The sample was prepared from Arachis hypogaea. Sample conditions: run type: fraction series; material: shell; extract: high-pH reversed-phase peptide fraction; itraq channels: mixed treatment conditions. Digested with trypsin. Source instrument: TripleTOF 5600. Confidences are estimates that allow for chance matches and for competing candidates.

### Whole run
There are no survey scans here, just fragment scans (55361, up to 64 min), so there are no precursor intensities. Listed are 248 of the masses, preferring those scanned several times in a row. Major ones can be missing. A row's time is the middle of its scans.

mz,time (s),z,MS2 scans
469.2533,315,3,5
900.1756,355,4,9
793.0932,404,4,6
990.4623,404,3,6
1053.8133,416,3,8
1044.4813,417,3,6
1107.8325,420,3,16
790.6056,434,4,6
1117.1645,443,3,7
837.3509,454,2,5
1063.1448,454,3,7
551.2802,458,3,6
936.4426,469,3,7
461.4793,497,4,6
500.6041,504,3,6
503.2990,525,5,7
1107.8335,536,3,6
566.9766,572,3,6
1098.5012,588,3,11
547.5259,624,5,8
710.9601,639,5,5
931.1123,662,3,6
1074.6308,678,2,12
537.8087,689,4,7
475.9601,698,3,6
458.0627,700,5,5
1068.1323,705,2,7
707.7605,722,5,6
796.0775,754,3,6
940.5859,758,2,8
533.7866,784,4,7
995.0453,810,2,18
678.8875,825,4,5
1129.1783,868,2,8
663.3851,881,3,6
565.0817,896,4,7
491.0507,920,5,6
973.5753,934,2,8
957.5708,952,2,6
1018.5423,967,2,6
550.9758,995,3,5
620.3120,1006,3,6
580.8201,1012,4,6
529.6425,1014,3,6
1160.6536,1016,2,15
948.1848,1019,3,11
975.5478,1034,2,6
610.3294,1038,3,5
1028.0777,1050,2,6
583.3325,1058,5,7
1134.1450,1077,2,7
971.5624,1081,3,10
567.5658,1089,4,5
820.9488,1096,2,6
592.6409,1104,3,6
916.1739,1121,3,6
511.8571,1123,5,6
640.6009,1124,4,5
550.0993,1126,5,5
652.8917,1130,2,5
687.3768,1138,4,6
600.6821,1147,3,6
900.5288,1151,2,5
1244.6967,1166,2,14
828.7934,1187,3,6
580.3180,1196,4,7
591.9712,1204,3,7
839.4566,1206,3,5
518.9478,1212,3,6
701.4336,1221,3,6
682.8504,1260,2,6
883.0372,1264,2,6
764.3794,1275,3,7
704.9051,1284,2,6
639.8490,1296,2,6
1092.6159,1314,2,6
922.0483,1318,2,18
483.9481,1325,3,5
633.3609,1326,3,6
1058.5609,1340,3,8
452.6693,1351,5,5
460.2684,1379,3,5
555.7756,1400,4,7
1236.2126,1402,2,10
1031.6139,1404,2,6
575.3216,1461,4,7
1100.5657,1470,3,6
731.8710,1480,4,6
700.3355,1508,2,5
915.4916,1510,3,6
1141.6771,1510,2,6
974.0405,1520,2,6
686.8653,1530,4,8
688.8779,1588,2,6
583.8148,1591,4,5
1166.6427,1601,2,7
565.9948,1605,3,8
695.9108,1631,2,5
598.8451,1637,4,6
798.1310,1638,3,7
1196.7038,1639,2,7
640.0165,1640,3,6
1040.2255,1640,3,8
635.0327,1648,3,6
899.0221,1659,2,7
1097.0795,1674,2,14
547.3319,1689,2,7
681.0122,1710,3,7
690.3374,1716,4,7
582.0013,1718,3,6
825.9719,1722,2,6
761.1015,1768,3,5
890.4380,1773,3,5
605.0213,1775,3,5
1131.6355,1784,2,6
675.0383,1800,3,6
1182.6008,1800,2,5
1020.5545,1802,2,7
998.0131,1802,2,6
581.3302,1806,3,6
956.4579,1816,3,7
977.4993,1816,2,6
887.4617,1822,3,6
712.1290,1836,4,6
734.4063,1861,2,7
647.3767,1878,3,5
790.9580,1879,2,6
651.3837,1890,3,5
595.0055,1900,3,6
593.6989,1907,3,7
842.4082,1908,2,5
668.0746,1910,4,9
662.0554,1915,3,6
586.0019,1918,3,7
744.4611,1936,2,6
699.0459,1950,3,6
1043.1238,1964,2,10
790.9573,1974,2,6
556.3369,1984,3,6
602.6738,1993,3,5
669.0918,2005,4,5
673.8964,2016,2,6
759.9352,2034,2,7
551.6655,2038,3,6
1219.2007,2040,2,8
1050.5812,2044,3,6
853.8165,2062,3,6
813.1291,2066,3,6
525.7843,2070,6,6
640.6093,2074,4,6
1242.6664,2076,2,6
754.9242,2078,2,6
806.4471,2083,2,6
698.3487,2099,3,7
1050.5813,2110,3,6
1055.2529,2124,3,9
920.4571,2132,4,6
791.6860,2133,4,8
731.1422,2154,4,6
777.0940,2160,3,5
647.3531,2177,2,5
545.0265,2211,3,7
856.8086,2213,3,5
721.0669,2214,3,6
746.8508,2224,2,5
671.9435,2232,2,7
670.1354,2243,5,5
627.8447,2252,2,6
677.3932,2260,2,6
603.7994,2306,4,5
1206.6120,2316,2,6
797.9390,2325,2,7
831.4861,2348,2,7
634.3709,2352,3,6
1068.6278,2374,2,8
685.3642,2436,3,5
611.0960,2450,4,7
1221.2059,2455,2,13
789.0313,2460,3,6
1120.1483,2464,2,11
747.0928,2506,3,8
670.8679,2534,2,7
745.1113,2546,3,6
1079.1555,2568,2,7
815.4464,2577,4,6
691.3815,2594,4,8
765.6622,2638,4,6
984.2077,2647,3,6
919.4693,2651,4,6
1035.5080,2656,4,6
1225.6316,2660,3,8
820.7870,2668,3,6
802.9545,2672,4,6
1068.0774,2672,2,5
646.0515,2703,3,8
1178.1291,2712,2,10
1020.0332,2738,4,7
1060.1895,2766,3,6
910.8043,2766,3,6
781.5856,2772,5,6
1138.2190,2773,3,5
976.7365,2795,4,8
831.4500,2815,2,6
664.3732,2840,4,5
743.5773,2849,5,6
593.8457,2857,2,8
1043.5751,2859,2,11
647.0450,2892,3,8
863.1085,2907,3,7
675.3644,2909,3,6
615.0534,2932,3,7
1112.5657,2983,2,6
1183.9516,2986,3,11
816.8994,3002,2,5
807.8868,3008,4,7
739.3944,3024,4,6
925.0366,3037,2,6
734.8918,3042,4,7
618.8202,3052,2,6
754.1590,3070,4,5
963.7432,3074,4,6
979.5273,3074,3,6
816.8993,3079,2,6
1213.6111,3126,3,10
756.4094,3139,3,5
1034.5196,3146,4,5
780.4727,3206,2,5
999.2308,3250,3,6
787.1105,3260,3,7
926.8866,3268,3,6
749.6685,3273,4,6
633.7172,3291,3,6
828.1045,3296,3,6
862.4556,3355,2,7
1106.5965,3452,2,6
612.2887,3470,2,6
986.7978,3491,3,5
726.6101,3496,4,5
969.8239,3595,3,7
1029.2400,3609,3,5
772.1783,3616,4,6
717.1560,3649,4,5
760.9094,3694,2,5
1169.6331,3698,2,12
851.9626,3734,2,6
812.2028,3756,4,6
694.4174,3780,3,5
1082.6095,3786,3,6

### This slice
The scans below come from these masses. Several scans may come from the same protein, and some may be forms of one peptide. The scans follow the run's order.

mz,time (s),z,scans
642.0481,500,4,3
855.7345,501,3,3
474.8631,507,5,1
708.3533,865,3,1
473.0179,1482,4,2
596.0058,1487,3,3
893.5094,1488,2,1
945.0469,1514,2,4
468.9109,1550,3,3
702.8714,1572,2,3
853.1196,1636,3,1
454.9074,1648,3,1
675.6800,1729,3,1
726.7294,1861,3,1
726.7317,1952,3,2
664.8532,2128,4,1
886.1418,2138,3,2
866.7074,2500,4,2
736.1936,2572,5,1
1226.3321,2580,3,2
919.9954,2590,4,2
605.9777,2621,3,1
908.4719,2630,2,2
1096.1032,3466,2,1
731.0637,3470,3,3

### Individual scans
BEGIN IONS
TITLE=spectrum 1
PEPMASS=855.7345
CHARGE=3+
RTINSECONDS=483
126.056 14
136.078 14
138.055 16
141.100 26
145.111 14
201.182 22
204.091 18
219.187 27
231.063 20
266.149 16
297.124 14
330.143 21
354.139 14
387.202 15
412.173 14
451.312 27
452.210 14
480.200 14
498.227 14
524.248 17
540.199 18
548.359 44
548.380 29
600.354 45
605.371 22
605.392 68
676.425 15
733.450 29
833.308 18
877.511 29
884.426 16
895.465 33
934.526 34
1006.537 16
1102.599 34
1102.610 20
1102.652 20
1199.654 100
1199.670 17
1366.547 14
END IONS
Interpretation: MYQGGAGGEVDDDAPPAGGSGAGPK(itraq8) [highly likely]
Protein: Heat shock cognate 70 kDa protein (Ahy_A04g017187, A0A445DA98)
Assigned peaks: y1 = 451.312, y2 = 548.380, y3 = 605.392, y4 = 676.425, y5 = 733.450, y7 = 877.511, y8 = 934.526, y10 = 1102.610, y11 = 1199.670, b4 = 480.200, b14 = 1366.547, internal APP = 266.149, imm. Y = 136.078

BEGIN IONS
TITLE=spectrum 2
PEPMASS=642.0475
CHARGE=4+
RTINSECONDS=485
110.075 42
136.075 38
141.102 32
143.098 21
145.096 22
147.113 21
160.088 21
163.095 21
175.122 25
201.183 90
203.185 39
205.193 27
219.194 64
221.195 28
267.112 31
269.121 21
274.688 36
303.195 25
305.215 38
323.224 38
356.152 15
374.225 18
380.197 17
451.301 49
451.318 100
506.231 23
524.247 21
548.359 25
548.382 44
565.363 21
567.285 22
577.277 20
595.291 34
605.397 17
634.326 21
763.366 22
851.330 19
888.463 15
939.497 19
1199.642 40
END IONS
The same neutral mass as scan 1, in a different charge state and at about the same time. The peaks in common include that scan's y1, y2 and y3.
Interpretation: MYQGGAGGEVDDDAPPAGGSGAGPK(itraq8) [about even]
Protein: Heat shock cognate 70 kDa protein (Ahy_A04g017187, A0A445DA98), if the peptide is right
Assigned peaks: y1 = 451.318, y2 = 548.382, y2²⁺ = 274.688, y3 = 605.397, y3²⁺ = 303.195, b9 = 851.330, a2 = 267.112, imm. Y = 136.075

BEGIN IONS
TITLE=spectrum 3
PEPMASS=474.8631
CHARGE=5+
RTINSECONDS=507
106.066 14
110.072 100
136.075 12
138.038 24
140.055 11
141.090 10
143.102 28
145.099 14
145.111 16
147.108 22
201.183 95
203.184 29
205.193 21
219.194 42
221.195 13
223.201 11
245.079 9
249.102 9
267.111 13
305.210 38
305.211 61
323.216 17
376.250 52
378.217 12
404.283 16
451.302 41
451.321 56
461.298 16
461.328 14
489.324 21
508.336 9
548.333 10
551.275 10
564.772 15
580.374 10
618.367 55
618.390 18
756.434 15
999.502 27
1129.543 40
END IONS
Interpretation: no reliable match

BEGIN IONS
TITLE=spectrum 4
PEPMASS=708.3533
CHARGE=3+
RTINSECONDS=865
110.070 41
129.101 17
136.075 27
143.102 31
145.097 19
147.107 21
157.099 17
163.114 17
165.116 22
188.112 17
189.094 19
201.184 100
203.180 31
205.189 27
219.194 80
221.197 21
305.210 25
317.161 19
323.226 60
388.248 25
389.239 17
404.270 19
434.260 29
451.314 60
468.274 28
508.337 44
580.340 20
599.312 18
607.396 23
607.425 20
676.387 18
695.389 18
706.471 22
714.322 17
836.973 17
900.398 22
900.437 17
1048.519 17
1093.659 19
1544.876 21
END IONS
Interpretation: (itraq8)-YMDGEQLSAEDEK(itraq8) [highly likely]
Protein: Protein DCL (Ahy_A07g032159, A0A445C668)
Assigned peaks: y1 = 451.314, y3 = 695.389, b1 = 468.274, b2 = 599.312, b5 = 900.398, imm. Y = 136.075, whole tag = 305.210

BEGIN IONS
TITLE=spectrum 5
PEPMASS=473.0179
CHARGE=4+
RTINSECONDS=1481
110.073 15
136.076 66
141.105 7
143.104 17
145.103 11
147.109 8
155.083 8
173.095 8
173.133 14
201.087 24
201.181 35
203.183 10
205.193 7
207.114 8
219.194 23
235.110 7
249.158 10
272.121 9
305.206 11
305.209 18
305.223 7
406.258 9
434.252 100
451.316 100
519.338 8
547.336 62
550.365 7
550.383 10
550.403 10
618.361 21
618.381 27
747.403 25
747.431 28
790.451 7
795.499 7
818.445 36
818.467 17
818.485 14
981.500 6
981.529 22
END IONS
Interpretation: (itraq8)-EIAEAYLGSTVK(itraq8) [almost certain]
Protein: Heat shock cognate 70 kDa protein (Ahy_A04g017187, A0A445DA98)
Assigned peaks: y1 = 451.316, y2 = 550.383, y5 = 795.499, b1 = 434.252, b2 = 547.336, b3 = 618.381, b4 = 747.431, b5 = 818.467, b6 = 981.529, a1 = 406.258, a2 = 519.338, internal AE-CO = 173.095, internal AE = 201.087, internal AY-CO = 207.114, internal AY = 235.110, imm. Y = 136.076

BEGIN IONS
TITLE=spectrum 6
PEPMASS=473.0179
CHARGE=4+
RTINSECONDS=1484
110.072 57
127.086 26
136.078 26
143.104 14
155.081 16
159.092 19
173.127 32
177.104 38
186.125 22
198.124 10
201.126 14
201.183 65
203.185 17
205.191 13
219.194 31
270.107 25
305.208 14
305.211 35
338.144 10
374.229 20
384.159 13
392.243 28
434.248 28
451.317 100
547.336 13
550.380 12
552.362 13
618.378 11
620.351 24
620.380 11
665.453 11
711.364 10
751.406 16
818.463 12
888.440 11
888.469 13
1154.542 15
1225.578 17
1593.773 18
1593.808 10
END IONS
The same precursor as scan 5 and at about the same time. Recurring here: scan 5's b1, b2, b3, b5, y1 and y2.
Interpretation: (itraq8)-EIAEAYLGSTVK(itraq8) [almost certain]
Protein: Heat shock cognate 70 kDa protein (Ahy_A04g017187, A0A445DA98)
Assigned peaks: y1 = 451.317, y2 = 550.380, b1 = 434.248, b2 = 547.336, b3 = 618.378, b5 = 818.463, imm. Y = 136.078, whole tag = 305.211

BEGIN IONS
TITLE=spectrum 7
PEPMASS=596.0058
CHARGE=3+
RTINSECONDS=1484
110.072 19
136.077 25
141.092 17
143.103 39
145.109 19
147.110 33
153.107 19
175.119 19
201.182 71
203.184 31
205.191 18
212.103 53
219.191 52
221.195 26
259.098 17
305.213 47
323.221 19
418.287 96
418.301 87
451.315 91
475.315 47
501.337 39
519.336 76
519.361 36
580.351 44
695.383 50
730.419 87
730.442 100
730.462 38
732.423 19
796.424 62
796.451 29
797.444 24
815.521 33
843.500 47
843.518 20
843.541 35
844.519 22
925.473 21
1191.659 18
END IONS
Interpretation: (itraq8)-ITPNLFTDEK(itraq8) [almost certain]
Protein: tRNA-binding domain-containing protein (Ahy_A10g048788, A0A445B5W2)
Assigned peaks: y1 = 451.315, y2 = 580.351, y3 = 695.383, y4 = 796.424, b1 = 418.301, b2 = 519.336, b4 = 730.442, b5 = 843.518, y5-H2O = 925.473, b2-H2O = 501.337, a5 = 815.521

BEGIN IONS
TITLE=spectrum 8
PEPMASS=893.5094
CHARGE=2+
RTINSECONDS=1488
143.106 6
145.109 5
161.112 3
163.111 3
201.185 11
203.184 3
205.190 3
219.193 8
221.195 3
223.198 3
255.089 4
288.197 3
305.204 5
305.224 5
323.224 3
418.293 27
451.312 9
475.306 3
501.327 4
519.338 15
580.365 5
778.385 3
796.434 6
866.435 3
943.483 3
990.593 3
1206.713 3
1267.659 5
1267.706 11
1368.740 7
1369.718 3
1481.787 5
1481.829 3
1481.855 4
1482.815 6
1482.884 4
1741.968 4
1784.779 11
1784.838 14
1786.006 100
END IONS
Same neutral mass as scan 7, in a different charge state and at about the same time. The peaks in common include that scan's b1, b2, y1, y2 and y4.
Interpretation: (itraq8)-ITPNLFTDEK(itraq8) [almost certain]
Protein: tRNA-binding domain-containing protein (Ahy_A10g048788, A0A445B5W2)
Assigned peaks: y1 = 451.312, y2 = 580.365, y4 = 796.434, y8 = 1267.706, y9 = 1368.740, b1 = 418.293, b2 = 519.338, b6 = 990.593, b2-H2O = 501.327

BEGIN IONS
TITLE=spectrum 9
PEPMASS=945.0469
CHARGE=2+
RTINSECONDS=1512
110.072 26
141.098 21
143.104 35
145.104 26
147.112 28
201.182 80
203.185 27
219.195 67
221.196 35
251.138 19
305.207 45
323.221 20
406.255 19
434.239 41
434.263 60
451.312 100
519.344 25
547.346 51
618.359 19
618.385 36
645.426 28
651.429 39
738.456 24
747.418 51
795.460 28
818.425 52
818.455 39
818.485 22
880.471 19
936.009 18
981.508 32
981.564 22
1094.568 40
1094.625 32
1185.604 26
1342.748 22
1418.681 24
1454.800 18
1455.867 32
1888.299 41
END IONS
Same neutral mass as scan 5, at another charge. Recurring here: scan 5's b1, b2, b3, b4, b5, b6 and y1.
Interpretation: (itraq8)-EIAEAYLGSTVK(itraq8) [almost certain]
Protein: Heat shock cognate 70 kDa protein (Ahy_A04g017187, A0A445DA98)
Assigned peaks: y1 = 451.312, y3 = 651.429, y4 = 738.456, y10 = 1342.748, b1 = 434.263, b2 = 547.346, b3 = 618.385, b4 = 747.418, b5 = 818.455, b6 = 981.508, b7 = 1094.625, a1 = 406.255, a2 = 519.344

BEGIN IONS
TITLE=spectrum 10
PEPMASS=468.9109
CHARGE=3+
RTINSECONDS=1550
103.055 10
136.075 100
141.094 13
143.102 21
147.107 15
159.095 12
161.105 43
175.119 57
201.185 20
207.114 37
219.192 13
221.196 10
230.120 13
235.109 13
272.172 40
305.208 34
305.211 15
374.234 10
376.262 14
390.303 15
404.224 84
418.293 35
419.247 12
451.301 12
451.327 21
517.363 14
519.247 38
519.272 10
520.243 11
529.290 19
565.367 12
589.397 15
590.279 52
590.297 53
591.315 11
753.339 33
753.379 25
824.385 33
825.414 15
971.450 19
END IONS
Interpretation: (itraq8)-IFSYADTQR [almost certain]
Protein: Catalase (Ahy_A07g034852, A0A445CCX1)
Assigned peaks: y1 = 175.119, y3 = 404.224, y4 = 519.247, y5 = 590.297, y6 = 753.339, b1 = 418.293, b2 = 565.367, a1 = 390.303, internal FS-CO = 207.114, internal FS = 235.109, imm. Y = 136.075, whole tag = 305.211

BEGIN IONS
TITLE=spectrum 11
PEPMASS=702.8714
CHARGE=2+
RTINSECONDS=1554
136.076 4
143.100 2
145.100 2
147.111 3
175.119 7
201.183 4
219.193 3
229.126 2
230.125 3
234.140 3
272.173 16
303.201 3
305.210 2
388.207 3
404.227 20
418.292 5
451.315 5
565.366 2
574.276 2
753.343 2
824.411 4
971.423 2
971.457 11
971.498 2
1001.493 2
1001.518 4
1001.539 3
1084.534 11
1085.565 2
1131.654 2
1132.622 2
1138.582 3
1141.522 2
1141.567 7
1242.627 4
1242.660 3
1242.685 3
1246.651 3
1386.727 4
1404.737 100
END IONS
The same neutral mass as scan 10, in a different charge state and at about the same time. The peaks in common include that scan's b1, b2, y1, y3 and y6.
Interpretation: (itraq8)-IFSYADTQR [almost certain]
Protein: Catalase (Ahy_A07g034852, A0A445CCX1)
Assigned peaks: y1 = 175.119, y3 = 404.227, y6 = 753.343, b1 = 418.292, b2 = 565.366, b6 = 1001.518, p = 1404.737, imm. Y = 136.076, whole tag = 305.210

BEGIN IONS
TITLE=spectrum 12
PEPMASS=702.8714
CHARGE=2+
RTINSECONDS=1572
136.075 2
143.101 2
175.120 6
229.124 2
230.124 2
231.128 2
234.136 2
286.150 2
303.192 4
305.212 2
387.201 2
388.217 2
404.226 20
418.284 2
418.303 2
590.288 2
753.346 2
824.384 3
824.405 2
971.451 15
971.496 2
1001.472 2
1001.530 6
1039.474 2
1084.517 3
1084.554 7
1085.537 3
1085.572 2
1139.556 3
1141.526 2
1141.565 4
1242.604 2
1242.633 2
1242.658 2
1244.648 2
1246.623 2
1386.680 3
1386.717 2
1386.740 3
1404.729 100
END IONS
Same precursor as scan 11 and at about the same time. Recurring here: scan 11's b1, b6, y1, y3 and y6.
Interpretation: (itraq8)-IFSYADTQR [almost certain]
Protein: Catalase (Ahy_A07g034852, A0A445CCX1)
Assigned peaks: y1 = 175.120, y3 = 404.226, y5 = 590.288, y6 = 753.346, b1 = 418.303, b6 = 1001.530, y2-NH3 = 286.150, y3-NH3 = 387.201, b7-H2O = 1084.554, imm. Y = 136.075, whole tag = 305.212

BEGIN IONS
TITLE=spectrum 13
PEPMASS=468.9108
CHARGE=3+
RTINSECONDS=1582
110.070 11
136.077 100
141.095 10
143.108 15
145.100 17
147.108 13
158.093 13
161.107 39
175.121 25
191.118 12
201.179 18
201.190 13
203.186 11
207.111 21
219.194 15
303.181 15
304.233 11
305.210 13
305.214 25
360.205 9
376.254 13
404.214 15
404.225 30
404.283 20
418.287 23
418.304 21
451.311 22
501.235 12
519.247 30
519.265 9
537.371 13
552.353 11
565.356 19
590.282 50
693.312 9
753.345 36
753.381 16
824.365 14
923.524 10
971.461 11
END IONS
The same precursor as scan 10. The peaks in common include that scan's b1, b2, y1, y3, y4, y5 and y6.
Interpretation: (itraq8)-IFSYADTQR [almost certain]
Protein: Catalase (Ahy_A07g034852, A0A445CCX1)
Assigned peaks: y1 = 175.121, y2 = 303.181, y3 = 404.225, y4 = 519.247, y5 = 590.282, y6 = 753.345, b1 = 418.304, b2 = 565.356, y1-NH3 = 158.093, y4-H2O = 501.235, a2 = 537.371, imm. Y = 136.077, whole tag = 305.210

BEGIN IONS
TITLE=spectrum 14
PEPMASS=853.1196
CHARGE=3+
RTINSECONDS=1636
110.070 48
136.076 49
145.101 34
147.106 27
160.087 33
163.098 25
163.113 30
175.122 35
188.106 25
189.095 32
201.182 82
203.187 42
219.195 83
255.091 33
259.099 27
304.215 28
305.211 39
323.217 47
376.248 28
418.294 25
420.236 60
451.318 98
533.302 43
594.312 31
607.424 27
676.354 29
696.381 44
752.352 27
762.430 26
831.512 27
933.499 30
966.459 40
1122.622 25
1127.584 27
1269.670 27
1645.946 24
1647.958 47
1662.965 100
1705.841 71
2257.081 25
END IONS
Interpretation: no reliable match

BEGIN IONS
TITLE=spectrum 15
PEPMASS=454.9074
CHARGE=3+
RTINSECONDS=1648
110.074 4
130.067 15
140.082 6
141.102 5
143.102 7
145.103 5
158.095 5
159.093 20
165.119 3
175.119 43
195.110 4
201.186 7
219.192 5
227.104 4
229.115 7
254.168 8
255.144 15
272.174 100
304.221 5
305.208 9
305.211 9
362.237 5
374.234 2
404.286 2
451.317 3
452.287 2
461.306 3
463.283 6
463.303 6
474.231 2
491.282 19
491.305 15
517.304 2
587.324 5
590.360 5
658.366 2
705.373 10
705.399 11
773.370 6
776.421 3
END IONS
Interpretation: (itraq8)-WVDALSDPR [almost certain]
Protein: Catalase (Ahy_A07g034852, A0A445CCX1)
Assigned peaks: y1 = 175.119, y2 = 272.174, y4 = 474.231, y5 = 587.324, y7 = 773.370, b1 = 491.282, b2 = 590.360, b3 = 705.399, b4 = 776.421, y1-NH3 = 158.095, y2-NH3 = 255.144, a1 = 463.303, imm. W = 159.093, whole tag = 305.211

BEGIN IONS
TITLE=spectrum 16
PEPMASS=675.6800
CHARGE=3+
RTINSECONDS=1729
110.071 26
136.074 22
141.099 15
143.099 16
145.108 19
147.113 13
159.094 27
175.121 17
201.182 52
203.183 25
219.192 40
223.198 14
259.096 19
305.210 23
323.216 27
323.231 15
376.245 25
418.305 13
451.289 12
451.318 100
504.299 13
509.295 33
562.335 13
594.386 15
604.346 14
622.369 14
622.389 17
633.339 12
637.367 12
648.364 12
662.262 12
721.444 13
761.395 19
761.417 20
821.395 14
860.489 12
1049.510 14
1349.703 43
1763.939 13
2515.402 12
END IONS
Interpretation: (itraq8)-TDGGWIDFSYQK(itraq8) [about even]
Protein: Protein DCL (Ahy_A07g032159, A0A445C668), if the peptide is right
Assigned peaks: y1 = 451.318, b5 = 821.395, b7 = 1049.510, imm. Y = 136.074, imm. W = 159.094

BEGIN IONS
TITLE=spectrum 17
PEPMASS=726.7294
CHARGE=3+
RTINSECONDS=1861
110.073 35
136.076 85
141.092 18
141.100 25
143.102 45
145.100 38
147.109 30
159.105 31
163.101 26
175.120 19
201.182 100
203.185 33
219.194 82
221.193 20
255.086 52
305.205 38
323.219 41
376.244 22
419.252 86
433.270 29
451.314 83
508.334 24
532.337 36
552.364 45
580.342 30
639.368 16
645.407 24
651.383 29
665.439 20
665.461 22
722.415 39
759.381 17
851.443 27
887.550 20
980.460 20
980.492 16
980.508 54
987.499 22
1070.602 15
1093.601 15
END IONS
Interpretation: (itraq8)-QFAAEEISSM(ox)VLTK(itraq8) [almost certain]
Protein: Heat shock cognate 70 kDa protein (Ahy_A04g017187, A0A445DA98)
Assigned peaks: y1 = 451.314, y2 = 552.364, y3 = 665.439, b1 = 433.270, b2 = 580.342, b3 = 651.383, b4 = 722.415, b5 = 851.443, b6 = 980.492, b7 = 1093.601

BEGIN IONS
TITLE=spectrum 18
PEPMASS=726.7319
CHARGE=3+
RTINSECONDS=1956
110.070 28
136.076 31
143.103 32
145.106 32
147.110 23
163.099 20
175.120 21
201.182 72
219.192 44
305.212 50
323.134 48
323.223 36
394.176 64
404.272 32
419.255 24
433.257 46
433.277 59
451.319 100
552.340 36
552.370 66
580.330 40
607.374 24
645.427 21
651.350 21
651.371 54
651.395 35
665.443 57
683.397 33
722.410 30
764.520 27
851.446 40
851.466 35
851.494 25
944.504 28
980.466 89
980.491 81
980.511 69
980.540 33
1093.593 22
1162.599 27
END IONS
Same precursor as scan 17, but 2 min later. The peaks in common include scan 17's b2, b3, b4, b6, b7, y1, y2 and y3.
Interpretation: (itraq8)-QFAAEEISSM(ox)VLTK(itraq8) [almost certain]
Protein: Heat shock cognate 70 kDa protein (Ahy_A04g017187, A0A445DA98)
Assigned peaks: y1 = 451.319, y2 = 552.370, y3 = 665.443, y4 = 764.520, b1 = 433.277, b2 = 580.330, b3 = 651.371, b4 = 722.410, b5 = 851.466, b6 = 980.491, b7 = 1093.593, b8-H2O = 1162.599, a2 = 552.340, whole tag = 305.212

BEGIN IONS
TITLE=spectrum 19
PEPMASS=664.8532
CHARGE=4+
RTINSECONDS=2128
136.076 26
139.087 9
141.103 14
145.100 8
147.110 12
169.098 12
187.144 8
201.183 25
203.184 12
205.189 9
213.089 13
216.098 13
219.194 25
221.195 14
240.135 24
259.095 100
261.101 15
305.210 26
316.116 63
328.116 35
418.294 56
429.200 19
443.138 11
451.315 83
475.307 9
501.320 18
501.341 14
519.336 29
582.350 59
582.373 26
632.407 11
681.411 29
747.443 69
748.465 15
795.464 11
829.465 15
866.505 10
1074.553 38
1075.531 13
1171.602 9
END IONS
Interpretation: (itraq8)-ITIDPDDPAAVSQYANVMK(itraq8) [almost certain]
Protein: ATP synthase 24 kDa subunit, mitochondrial (Ahy_B03g063526, A0A444ZXJ8)
Assigned peaks: y1 = 451.315, y2 = 582.350, y3 = 681.411, y4 = 795.464, y5 = 866.505, b1 = 418.294, b2 = 519.336, b4 = 747.443, b7 = 1074.553, b8 = 1171.602, internal SQ = 216.098, internal DPDD = 443.138, imm. Y = 136.076, whole tag = 305.210

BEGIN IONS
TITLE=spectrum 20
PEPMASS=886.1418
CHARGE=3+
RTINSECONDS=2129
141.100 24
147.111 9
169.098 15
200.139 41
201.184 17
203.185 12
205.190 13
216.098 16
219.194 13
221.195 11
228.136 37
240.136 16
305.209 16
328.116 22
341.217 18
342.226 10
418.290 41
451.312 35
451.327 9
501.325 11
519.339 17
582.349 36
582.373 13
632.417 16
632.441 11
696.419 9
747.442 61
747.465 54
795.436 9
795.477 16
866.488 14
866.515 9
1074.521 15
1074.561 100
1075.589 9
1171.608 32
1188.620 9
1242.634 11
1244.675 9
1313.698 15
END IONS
Same neutral mass as scan 19, at another charge and at about the same time. The peaks in common include that scan's b1, b2, b7, b8, y1, y2, y4 and y5.
Interpretation: (itraq8)-ITIDPDDPAAVSQYANVMK(itraq8) [almost certain]
Protein: ATP synthase 24 kDa subunit, mitochondrial (Ahy_B03g063526, A0A444ZXJ8)
Assigned peaks: y1 = 451.312, y2 = 582.349, y3²⁺ = 341.217, y4 = 795.477, y5 = 866.515, y8 = 1244.675, b1 = 418.290, b2 = 519.339, b3 = 632.417, b4 = 747.465, b7 = 1074.561, b8 = 1171.608, b9 = 1242.634, b10 = 1313.698, b2-H2O = 501.325, internal PA = 169.098, internal SQ = 216.098, internal PAA = 240.136, whole tag = 305.209

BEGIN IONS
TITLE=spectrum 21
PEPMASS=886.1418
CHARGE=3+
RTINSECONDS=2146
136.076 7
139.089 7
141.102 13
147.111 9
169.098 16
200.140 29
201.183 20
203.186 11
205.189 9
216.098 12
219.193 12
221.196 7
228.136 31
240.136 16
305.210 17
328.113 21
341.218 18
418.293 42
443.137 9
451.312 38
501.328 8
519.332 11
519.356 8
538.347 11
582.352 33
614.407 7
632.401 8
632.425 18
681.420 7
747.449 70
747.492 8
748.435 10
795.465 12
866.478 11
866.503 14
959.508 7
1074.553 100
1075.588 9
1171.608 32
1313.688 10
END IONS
Same precursor as scan 20 and at about the same time. Recurring here: that scan's b7, b8, b10, y1, y2, y3²⁺, y4 and y5.
Interpretation: (itraq8)-ITIDPDDPAAVSQYANVMK(itraq8) [almost certain]
Protein: ATP synthase 24 kDa subunit, mitochondrial (Ahy_B03g063526, A0A444ZXJ8)
Assigned peaks: y1 = 451.312, y2 = 582.352, y3 = 681.420, y3²⁺ = 341.218, y4 = 795.465, y5 = 866.503, b1 = 418.293, b2 = 519.332, b3 = 632.425, b4 = 747.449, b7 = 1074.553, b8 = 1171.608, b10 = 1313.688, b2-H2O = 501.328, b3-H2O = 614.407, internal PA-CO = 141.102, internal PA = 169.098, internal SQ = 216.098, internal DPD = 328.113, internal DPDD = 443.137, imm. Y = 136.076, whole tag = 305.210

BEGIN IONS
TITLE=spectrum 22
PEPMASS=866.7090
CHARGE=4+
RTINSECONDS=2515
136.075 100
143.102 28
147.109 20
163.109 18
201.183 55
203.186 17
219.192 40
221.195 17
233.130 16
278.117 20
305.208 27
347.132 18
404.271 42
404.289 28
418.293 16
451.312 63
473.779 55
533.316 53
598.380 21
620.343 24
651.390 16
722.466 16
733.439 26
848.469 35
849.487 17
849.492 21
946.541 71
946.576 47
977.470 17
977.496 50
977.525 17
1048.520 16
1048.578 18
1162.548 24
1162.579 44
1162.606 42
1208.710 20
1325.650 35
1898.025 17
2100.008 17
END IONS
Interpretation: (itraq8)-LDEGGK(itraq8)PYVTDNSNYIVDLYFK(itraq8) at M+1 [less likely] / (itraq8)-LDEGGK(itraq8)PYVTDNSN(deam)YIVDLYFK(itraq8) [less likely] / (itraq8)-LDEGGK(itraq8)PYVTDN(deam)SNYIVDLYFK(itraq8) [less likely]
Protein: ribose-5-phosphate isomerase (Ahy_A06g027501, A0A445CNX2), if the peptide is right
Assigned peaks, assuming the first: y1 = 451.312, y2 = 598.380, y20³⁺ = 977.525, b1 = 418.293, b2 = 533.316, b6 = 1208.710, b12 = 1898.025, imm. Y = 136.075, whole tag = 305.208

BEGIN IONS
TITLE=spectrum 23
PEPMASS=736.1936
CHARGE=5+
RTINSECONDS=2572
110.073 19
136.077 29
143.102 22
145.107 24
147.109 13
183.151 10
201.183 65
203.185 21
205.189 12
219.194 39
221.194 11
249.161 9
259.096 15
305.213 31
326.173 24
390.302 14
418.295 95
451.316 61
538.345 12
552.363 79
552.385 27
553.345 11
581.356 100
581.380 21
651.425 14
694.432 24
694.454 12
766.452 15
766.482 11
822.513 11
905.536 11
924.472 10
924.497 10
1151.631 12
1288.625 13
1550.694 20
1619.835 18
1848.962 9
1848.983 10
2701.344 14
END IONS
Interpretation: (itraq8)-LYIQTIDPDHEDK(itraq8)FDFDPLDVTK(itraq8) [highly likely]
Protein: Catalase (Ahy_A07g034852, A0A445CCX1)
Assigned peaks: y1 = 451.316, y2 = 552.363, y3 = 651.425, y4 = 766.452, b1 = 418.295, b2 = 581.356, b3 = 694.432, b4 = 822.513, b17 = 2701.344, b5-H2O = 905.536, a1 = 390.302, imm. H = 110.073, imm. Y = 136.077, whole tag = 305.213

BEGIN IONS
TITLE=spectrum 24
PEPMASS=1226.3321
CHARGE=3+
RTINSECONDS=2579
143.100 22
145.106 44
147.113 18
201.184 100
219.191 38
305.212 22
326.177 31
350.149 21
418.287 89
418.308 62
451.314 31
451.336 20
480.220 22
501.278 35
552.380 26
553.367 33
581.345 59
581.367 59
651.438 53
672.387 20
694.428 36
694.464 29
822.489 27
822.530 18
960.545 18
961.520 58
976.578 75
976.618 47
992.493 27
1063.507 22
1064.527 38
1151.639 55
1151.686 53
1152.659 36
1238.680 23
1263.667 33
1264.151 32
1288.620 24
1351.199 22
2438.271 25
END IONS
Same neutral mass as scan 23, at another charge and at about the same time. Recurring here: that scan's b2, y1 and y3.
Interpretation: (itraq8)-LYIQTIDPDHEDK(itraq8)FDFDPLDVTK(itraq8) [highly likely]
Protein: Catalase (Ahy_A07g034852, A0A445CCX1)
Assigned peaks: y1 = 451.314, y3 = 651.438, y8 = 1238.680, y16²⁺ = 1263.667, b2 = 581.367, b4 = 822.489, b7 = 1151.639, b17²⁺ = 1351.199, a2 = 553.367, whole tag = 305.212

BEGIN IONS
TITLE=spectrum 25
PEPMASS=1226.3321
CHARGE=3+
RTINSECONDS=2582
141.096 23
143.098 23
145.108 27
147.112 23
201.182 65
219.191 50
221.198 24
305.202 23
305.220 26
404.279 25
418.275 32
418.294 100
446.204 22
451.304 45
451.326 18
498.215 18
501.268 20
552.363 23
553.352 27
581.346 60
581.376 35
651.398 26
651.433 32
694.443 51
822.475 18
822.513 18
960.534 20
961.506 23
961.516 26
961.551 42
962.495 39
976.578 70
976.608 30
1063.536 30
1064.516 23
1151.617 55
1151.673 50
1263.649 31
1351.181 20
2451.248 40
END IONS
The same precursor as scan 24 and at about the same time. Shared peaks include scan 24's b17²⁺, y3 and y16²⁺.
Interpretation: (itraq8)-LYIQTIDPDHEDK(itraq8)FDFDPLDVTK(itraq8) [highly likely]
Protein: Catalase (Ahy_A07g034852, A0A445CCX1)
Assigned peaks: y1 = 451.326, y2 = 552.363, y3 = 651.433, y6 = 976.608, y16²⁺ = 1263.649, b1 = 418.294, b3 = 694.443, b4 = 822.513, b7 = 1151.673, b17²⁺ = 1351.181

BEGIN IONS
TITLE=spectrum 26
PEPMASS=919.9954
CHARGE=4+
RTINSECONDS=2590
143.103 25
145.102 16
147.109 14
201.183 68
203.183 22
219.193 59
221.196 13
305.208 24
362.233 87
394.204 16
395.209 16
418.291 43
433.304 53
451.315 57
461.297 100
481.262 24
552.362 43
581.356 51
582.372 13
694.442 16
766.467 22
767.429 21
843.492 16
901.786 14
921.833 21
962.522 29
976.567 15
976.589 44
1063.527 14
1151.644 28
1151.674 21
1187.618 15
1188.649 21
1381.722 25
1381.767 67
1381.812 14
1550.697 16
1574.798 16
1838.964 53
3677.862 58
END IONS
The same neutral mass as scan 23, in a different charge state and at about the same time. Shared peaks include that scan's b1, b2, b3, y1, y2 and y4.
Interpretation: (itraq8)-LYIQTIDPDHEDK(itraq8)FDFDPLDVTK(itraq8) [highly likely]
Protein: Catalase (Ahy_A07g034852, A0A445CCX1)
Assigned peaks: y1 = 451.315, y2 = 552.362, y4 = 766.467, y6 = 976.589, b1 = 418.291, b2 = 581.356, b3 = 694.442, b7 = 1151.674, y1-H2O = 433.304, p²⁺ = 1838.964, whole tag = 305.208

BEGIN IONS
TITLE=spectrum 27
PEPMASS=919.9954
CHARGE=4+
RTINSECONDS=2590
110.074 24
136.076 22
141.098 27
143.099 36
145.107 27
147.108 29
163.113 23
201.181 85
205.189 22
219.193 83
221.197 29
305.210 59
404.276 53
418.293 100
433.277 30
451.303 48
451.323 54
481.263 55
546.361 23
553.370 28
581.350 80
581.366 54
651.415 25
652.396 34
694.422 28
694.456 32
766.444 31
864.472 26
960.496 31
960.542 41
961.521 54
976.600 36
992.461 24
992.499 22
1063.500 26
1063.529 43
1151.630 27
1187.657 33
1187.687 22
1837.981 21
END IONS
The same precursor as scan 26 and at about the same time. The peaks in common include scan 26's b1, b2, b3, y1 and y6.
Interpretation: (itraq8)-LYIQTIDPDHEDK(itraq8)FDFDPLDVTK(itraq8) [about even]
Protein: Catalase (Ahy_A07g034852, A0A445CCX1), if the peptide is right
Assigned peaks: y1 = 451.323, y6 = 976.600, b1 = 418.293, b2 = 581.366, b3 = 694.456, a2 = 553.370, imm. H = 110.074, imm. Y = 136.076

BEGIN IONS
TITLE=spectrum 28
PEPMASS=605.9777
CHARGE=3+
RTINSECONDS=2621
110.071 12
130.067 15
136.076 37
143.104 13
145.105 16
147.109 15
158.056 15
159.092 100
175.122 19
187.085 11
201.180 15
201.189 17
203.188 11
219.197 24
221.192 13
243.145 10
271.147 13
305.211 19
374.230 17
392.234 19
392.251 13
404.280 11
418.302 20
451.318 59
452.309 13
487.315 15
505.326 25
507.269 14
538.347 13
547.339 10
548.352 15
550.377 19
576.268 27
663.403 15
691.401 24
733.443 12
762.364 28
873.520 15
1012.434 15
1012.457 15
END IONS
Interpretation: (itraq8)-SIWISYWSQADR [almost certain]
Protein: Catalase (Ahy_A07g034852, A0A445CCX1)
Assigned peaks: y1 = 175.122, y5 = 576.268, y6 = 762.364, y8 = 1012.457, b1 = 392.251, b2 = 505.326, b3 = 691.401, b2-H2O = 487.315, b5-H2O = 873.520, a3 = 663.403, imm. Y = 136.076, imm. W = 159.092

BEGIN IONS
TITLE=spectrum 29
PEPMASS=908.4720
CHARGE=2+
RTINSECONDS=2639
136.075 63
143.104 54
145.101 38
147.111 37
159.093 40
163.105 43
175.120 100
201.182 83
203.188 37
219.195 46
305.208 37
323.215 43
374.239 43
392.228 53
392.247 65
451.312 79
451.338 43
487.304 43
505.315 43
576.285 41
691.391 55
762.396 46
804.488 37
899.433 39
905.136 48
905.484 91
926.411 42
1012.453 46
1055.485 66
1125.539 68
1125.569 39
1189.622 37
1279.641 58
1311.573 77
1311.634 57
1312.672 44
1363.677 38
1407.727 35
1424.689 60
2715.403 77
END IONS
The same neutral mass as scan 28, in a different charge state and at about the same time. Shared peaks include that scan's b1, y1 and y8.
Interpretation: (itraq8)-SIWISYWSQADR [highly likely]
Protein: Catalase (Ahy_A07g034852, A0A445CCX1)
Assigned peaks: y1 = 175.120, y8 = 1012.453, y9 = 1125.539, y11 = 1424.689, b1 = 392.247, b4 = 804.488, imm. Y = 136.075, imm. W = 159.093

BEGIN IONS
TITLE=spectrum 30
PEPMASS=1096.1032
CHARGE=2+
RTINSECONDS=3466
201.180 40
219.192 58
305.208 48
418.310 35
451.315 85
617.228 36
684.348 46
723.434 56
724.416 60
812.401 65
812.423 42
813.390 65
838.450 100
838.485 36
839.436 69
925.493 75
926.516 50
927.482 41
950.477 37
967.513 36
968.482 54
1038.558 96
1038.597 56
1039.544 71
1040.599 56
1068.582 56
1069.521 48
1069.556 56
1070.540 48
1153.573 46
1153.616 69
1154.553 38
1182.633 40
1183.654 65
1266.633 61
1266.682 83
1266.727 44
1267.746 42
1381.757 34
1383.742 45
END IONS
Interpretation: (itraq8)-LQEALIQMWQLEAASR [about even] / (itraq8)-RRYGQITC(cam)QIC(cam)K(itraq8) [less likely]
Protein: Photolyase/cryptochrome alpha/beta domain-containing protein (Ahy_A07g035351, A0A445CDX4), if the peptide is right
Assigned peaks, assuming the first: -

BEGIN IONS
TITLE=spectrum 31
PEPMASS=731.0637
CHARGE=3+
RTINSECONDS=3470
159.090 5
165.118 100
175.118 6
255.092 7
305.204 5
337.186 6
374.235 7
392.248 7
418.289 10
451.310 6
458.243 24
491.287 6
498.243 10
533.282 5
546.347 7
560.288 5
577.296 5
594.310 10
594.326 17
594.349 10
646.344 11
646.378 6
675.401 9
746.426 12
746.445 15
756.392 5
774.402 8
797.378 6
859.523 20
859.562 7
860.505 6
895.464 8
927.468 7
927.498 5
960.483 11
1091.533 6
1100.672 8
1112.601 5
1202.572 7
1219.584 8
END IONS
Interpretation: (itraq8)-LQEALIQMWQLEAASR [almost certain]
Protein: Photolyase/cryptochrome alpha/beta domain-containing protein (Ahy_A07g035351, A0A445CDX4)
Assigned peaks: y1 = 175.118, y6 = 646.344, y7 = 774.402, y8 = 960.483, y9 = 1091.533, y10 = 1219.584, b1 = 418.289, b2 = 546.347, b3 = 675.401, b4 = 746.426, b5 = 859.523, b7 = 1100.672, y7-H2O = 756.392, y10-NH3 = 1202.572, imm. W = 159.090

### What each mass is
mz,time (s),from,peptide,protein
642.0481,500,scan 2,MYQGGAGGEVDDDAPPAGGSGAGPK(itraq8) (uncertain),"Heat shock cognate 70 kDa protein (A0A445DA98), if the peptide is right"
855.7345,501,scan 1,MYQGGAGGEVDDDAPPAGGSGAGPK(itraq8),Heat shock cognate 70 kDa protein (A0A445DA98)
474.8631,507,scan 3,not assigned,-
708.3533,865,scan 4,(itraq8)-YMDGEQLSAEDEK(itraq8),Protein DCL (A0A445C668)
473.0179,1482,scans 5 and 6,(itraq8)-EIAEAYLGSTVK(itraq8),Heat shock cognate 70 kDa protein (A0A445DA98)
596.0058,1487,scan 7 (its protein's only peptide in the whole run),(itraq8)-ITPNLFTDEK(itraq8),tRNA-binding domain-containing protein (A0A445B5W2) (rests on one peptide)
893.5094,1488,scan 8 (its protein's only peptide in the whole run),(itraq8)-ITPNLFTDEK(itraq8),tRNA-binding domain-containing protein (A0A445B5W2) (rests on one peptide)
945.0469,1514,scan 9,(itraq8)-EIAEAYLGSTVK(itraq8),Heat shock cognate 70 kDa protein (A0A445DA98)
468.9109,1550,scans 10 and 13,(itraq8)-IFSYADTQR,Catalase (A0A445CCX1)
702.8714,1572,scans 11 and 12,(itraq8)-IFSYADTQR,Catalase (A0A445CCX1)
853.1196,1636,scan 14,not assigned,-
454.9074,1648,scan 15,(itraq8)-WVDALSDPR,Catalase (A0A445CCX1)
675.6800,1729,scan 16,(itraq8)-TDGGWIDFSYQK(itraq8) (only a guess),"Protein DCL (A0A445C668), if the peptide is right"
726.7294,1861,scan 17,(itraq8)-QFAAEEISSM(ox)VLTK(itraq8),Heat shock cognate 70 kDa protein (A0A445DA98)
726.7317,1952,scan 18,(itraq8)-QFAAEEISSM(ox)VLTK(itraq8),Heat shock cognate 70 kDa protein (A0A445DA98)
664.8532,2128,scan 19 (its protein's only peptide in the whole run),(itraq8)-ITIDPDDPAAVSQYANVMK(itraq8),"ATP synthase 24 kDa subunit, mitochondrial (A0A444ZXJ8) (rests on one peptide)"
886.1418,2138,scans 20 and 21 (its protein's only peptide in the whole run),(itraq8)-ITIDPDDPAAVSQYANVMK(itraq8),"ATP synthase 24 kDa subunit, mitochondrial (A0A444ZXJ8) (rests on one peptide)"
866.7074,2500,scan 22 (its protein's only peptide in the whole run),(itraq8)-LDEGGK(itraq8)PYVTDNSNYIVDLYFK(itraq8) at M+1 (only a guess),"ribose-5-phosphate isomerase (A0A445CNX2), if the peptide is right (rests on one peptide)"
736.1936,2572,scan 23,(itraq8)-LYIQTIDPDHEDK(itraq8)FDFDPLDVTK(itraq8),Catalase (A0A445CCX1)
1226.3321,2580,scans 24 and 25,(itraq8)-LYIQTIDPDHEDK(itraq8)FDFDPLDVTK(itraq8),Catalase (A0A445CCX1)
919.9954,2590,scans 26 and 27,(itraq8)-LYIQTIDPDHEDK(itraq8)FDFDPLDVTK(itraq8),Catalase (A0A445CCX1)
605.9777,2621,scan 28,(itraq8)-SIWISYWSQADR,Catalase (A0A445CCX1)
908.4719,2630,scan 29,(itraq8)-SIWISYWSQADR,Catalase (A0A445CCX1)
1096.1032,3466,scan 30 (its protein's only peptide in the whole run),(itraq8)-LQEALIQMWQLEAASR (uncertain),"Photolyase/cryptochrome alpha/beta domain-containing protein (A0A445CDX4), if the peptide is right (rests on one peptide)"
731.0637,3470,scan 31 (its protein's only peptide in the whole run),(itraq8)-LQEALIQMWQLEAASR,Photolyase/cryptochrome alpha/beta domain-containing protein (A0A445CDX4) (rests on one peptide)

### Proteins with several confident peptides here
- Scans 1, 5, 6, 9, 17 and 18: 3 peptides of Heat shock cognate 70 kDa protein (Ahy_A04g017187, A0A445DA98). These scans cover residues 117-130, 133-144 and 575-599 of its 604 residues. Scan 2 may belong here too.
- Scans 10, 11, 12, 13, 15, 23, 24, 25, 26, 28 and 29: 4 peptides of Catalase (Ahy_A07g034852, A0A445CCX1). These scans cover residues 269-291, 345-353, 452-460 and 467-478 of its 494 residues. Scan 27 may belong here too.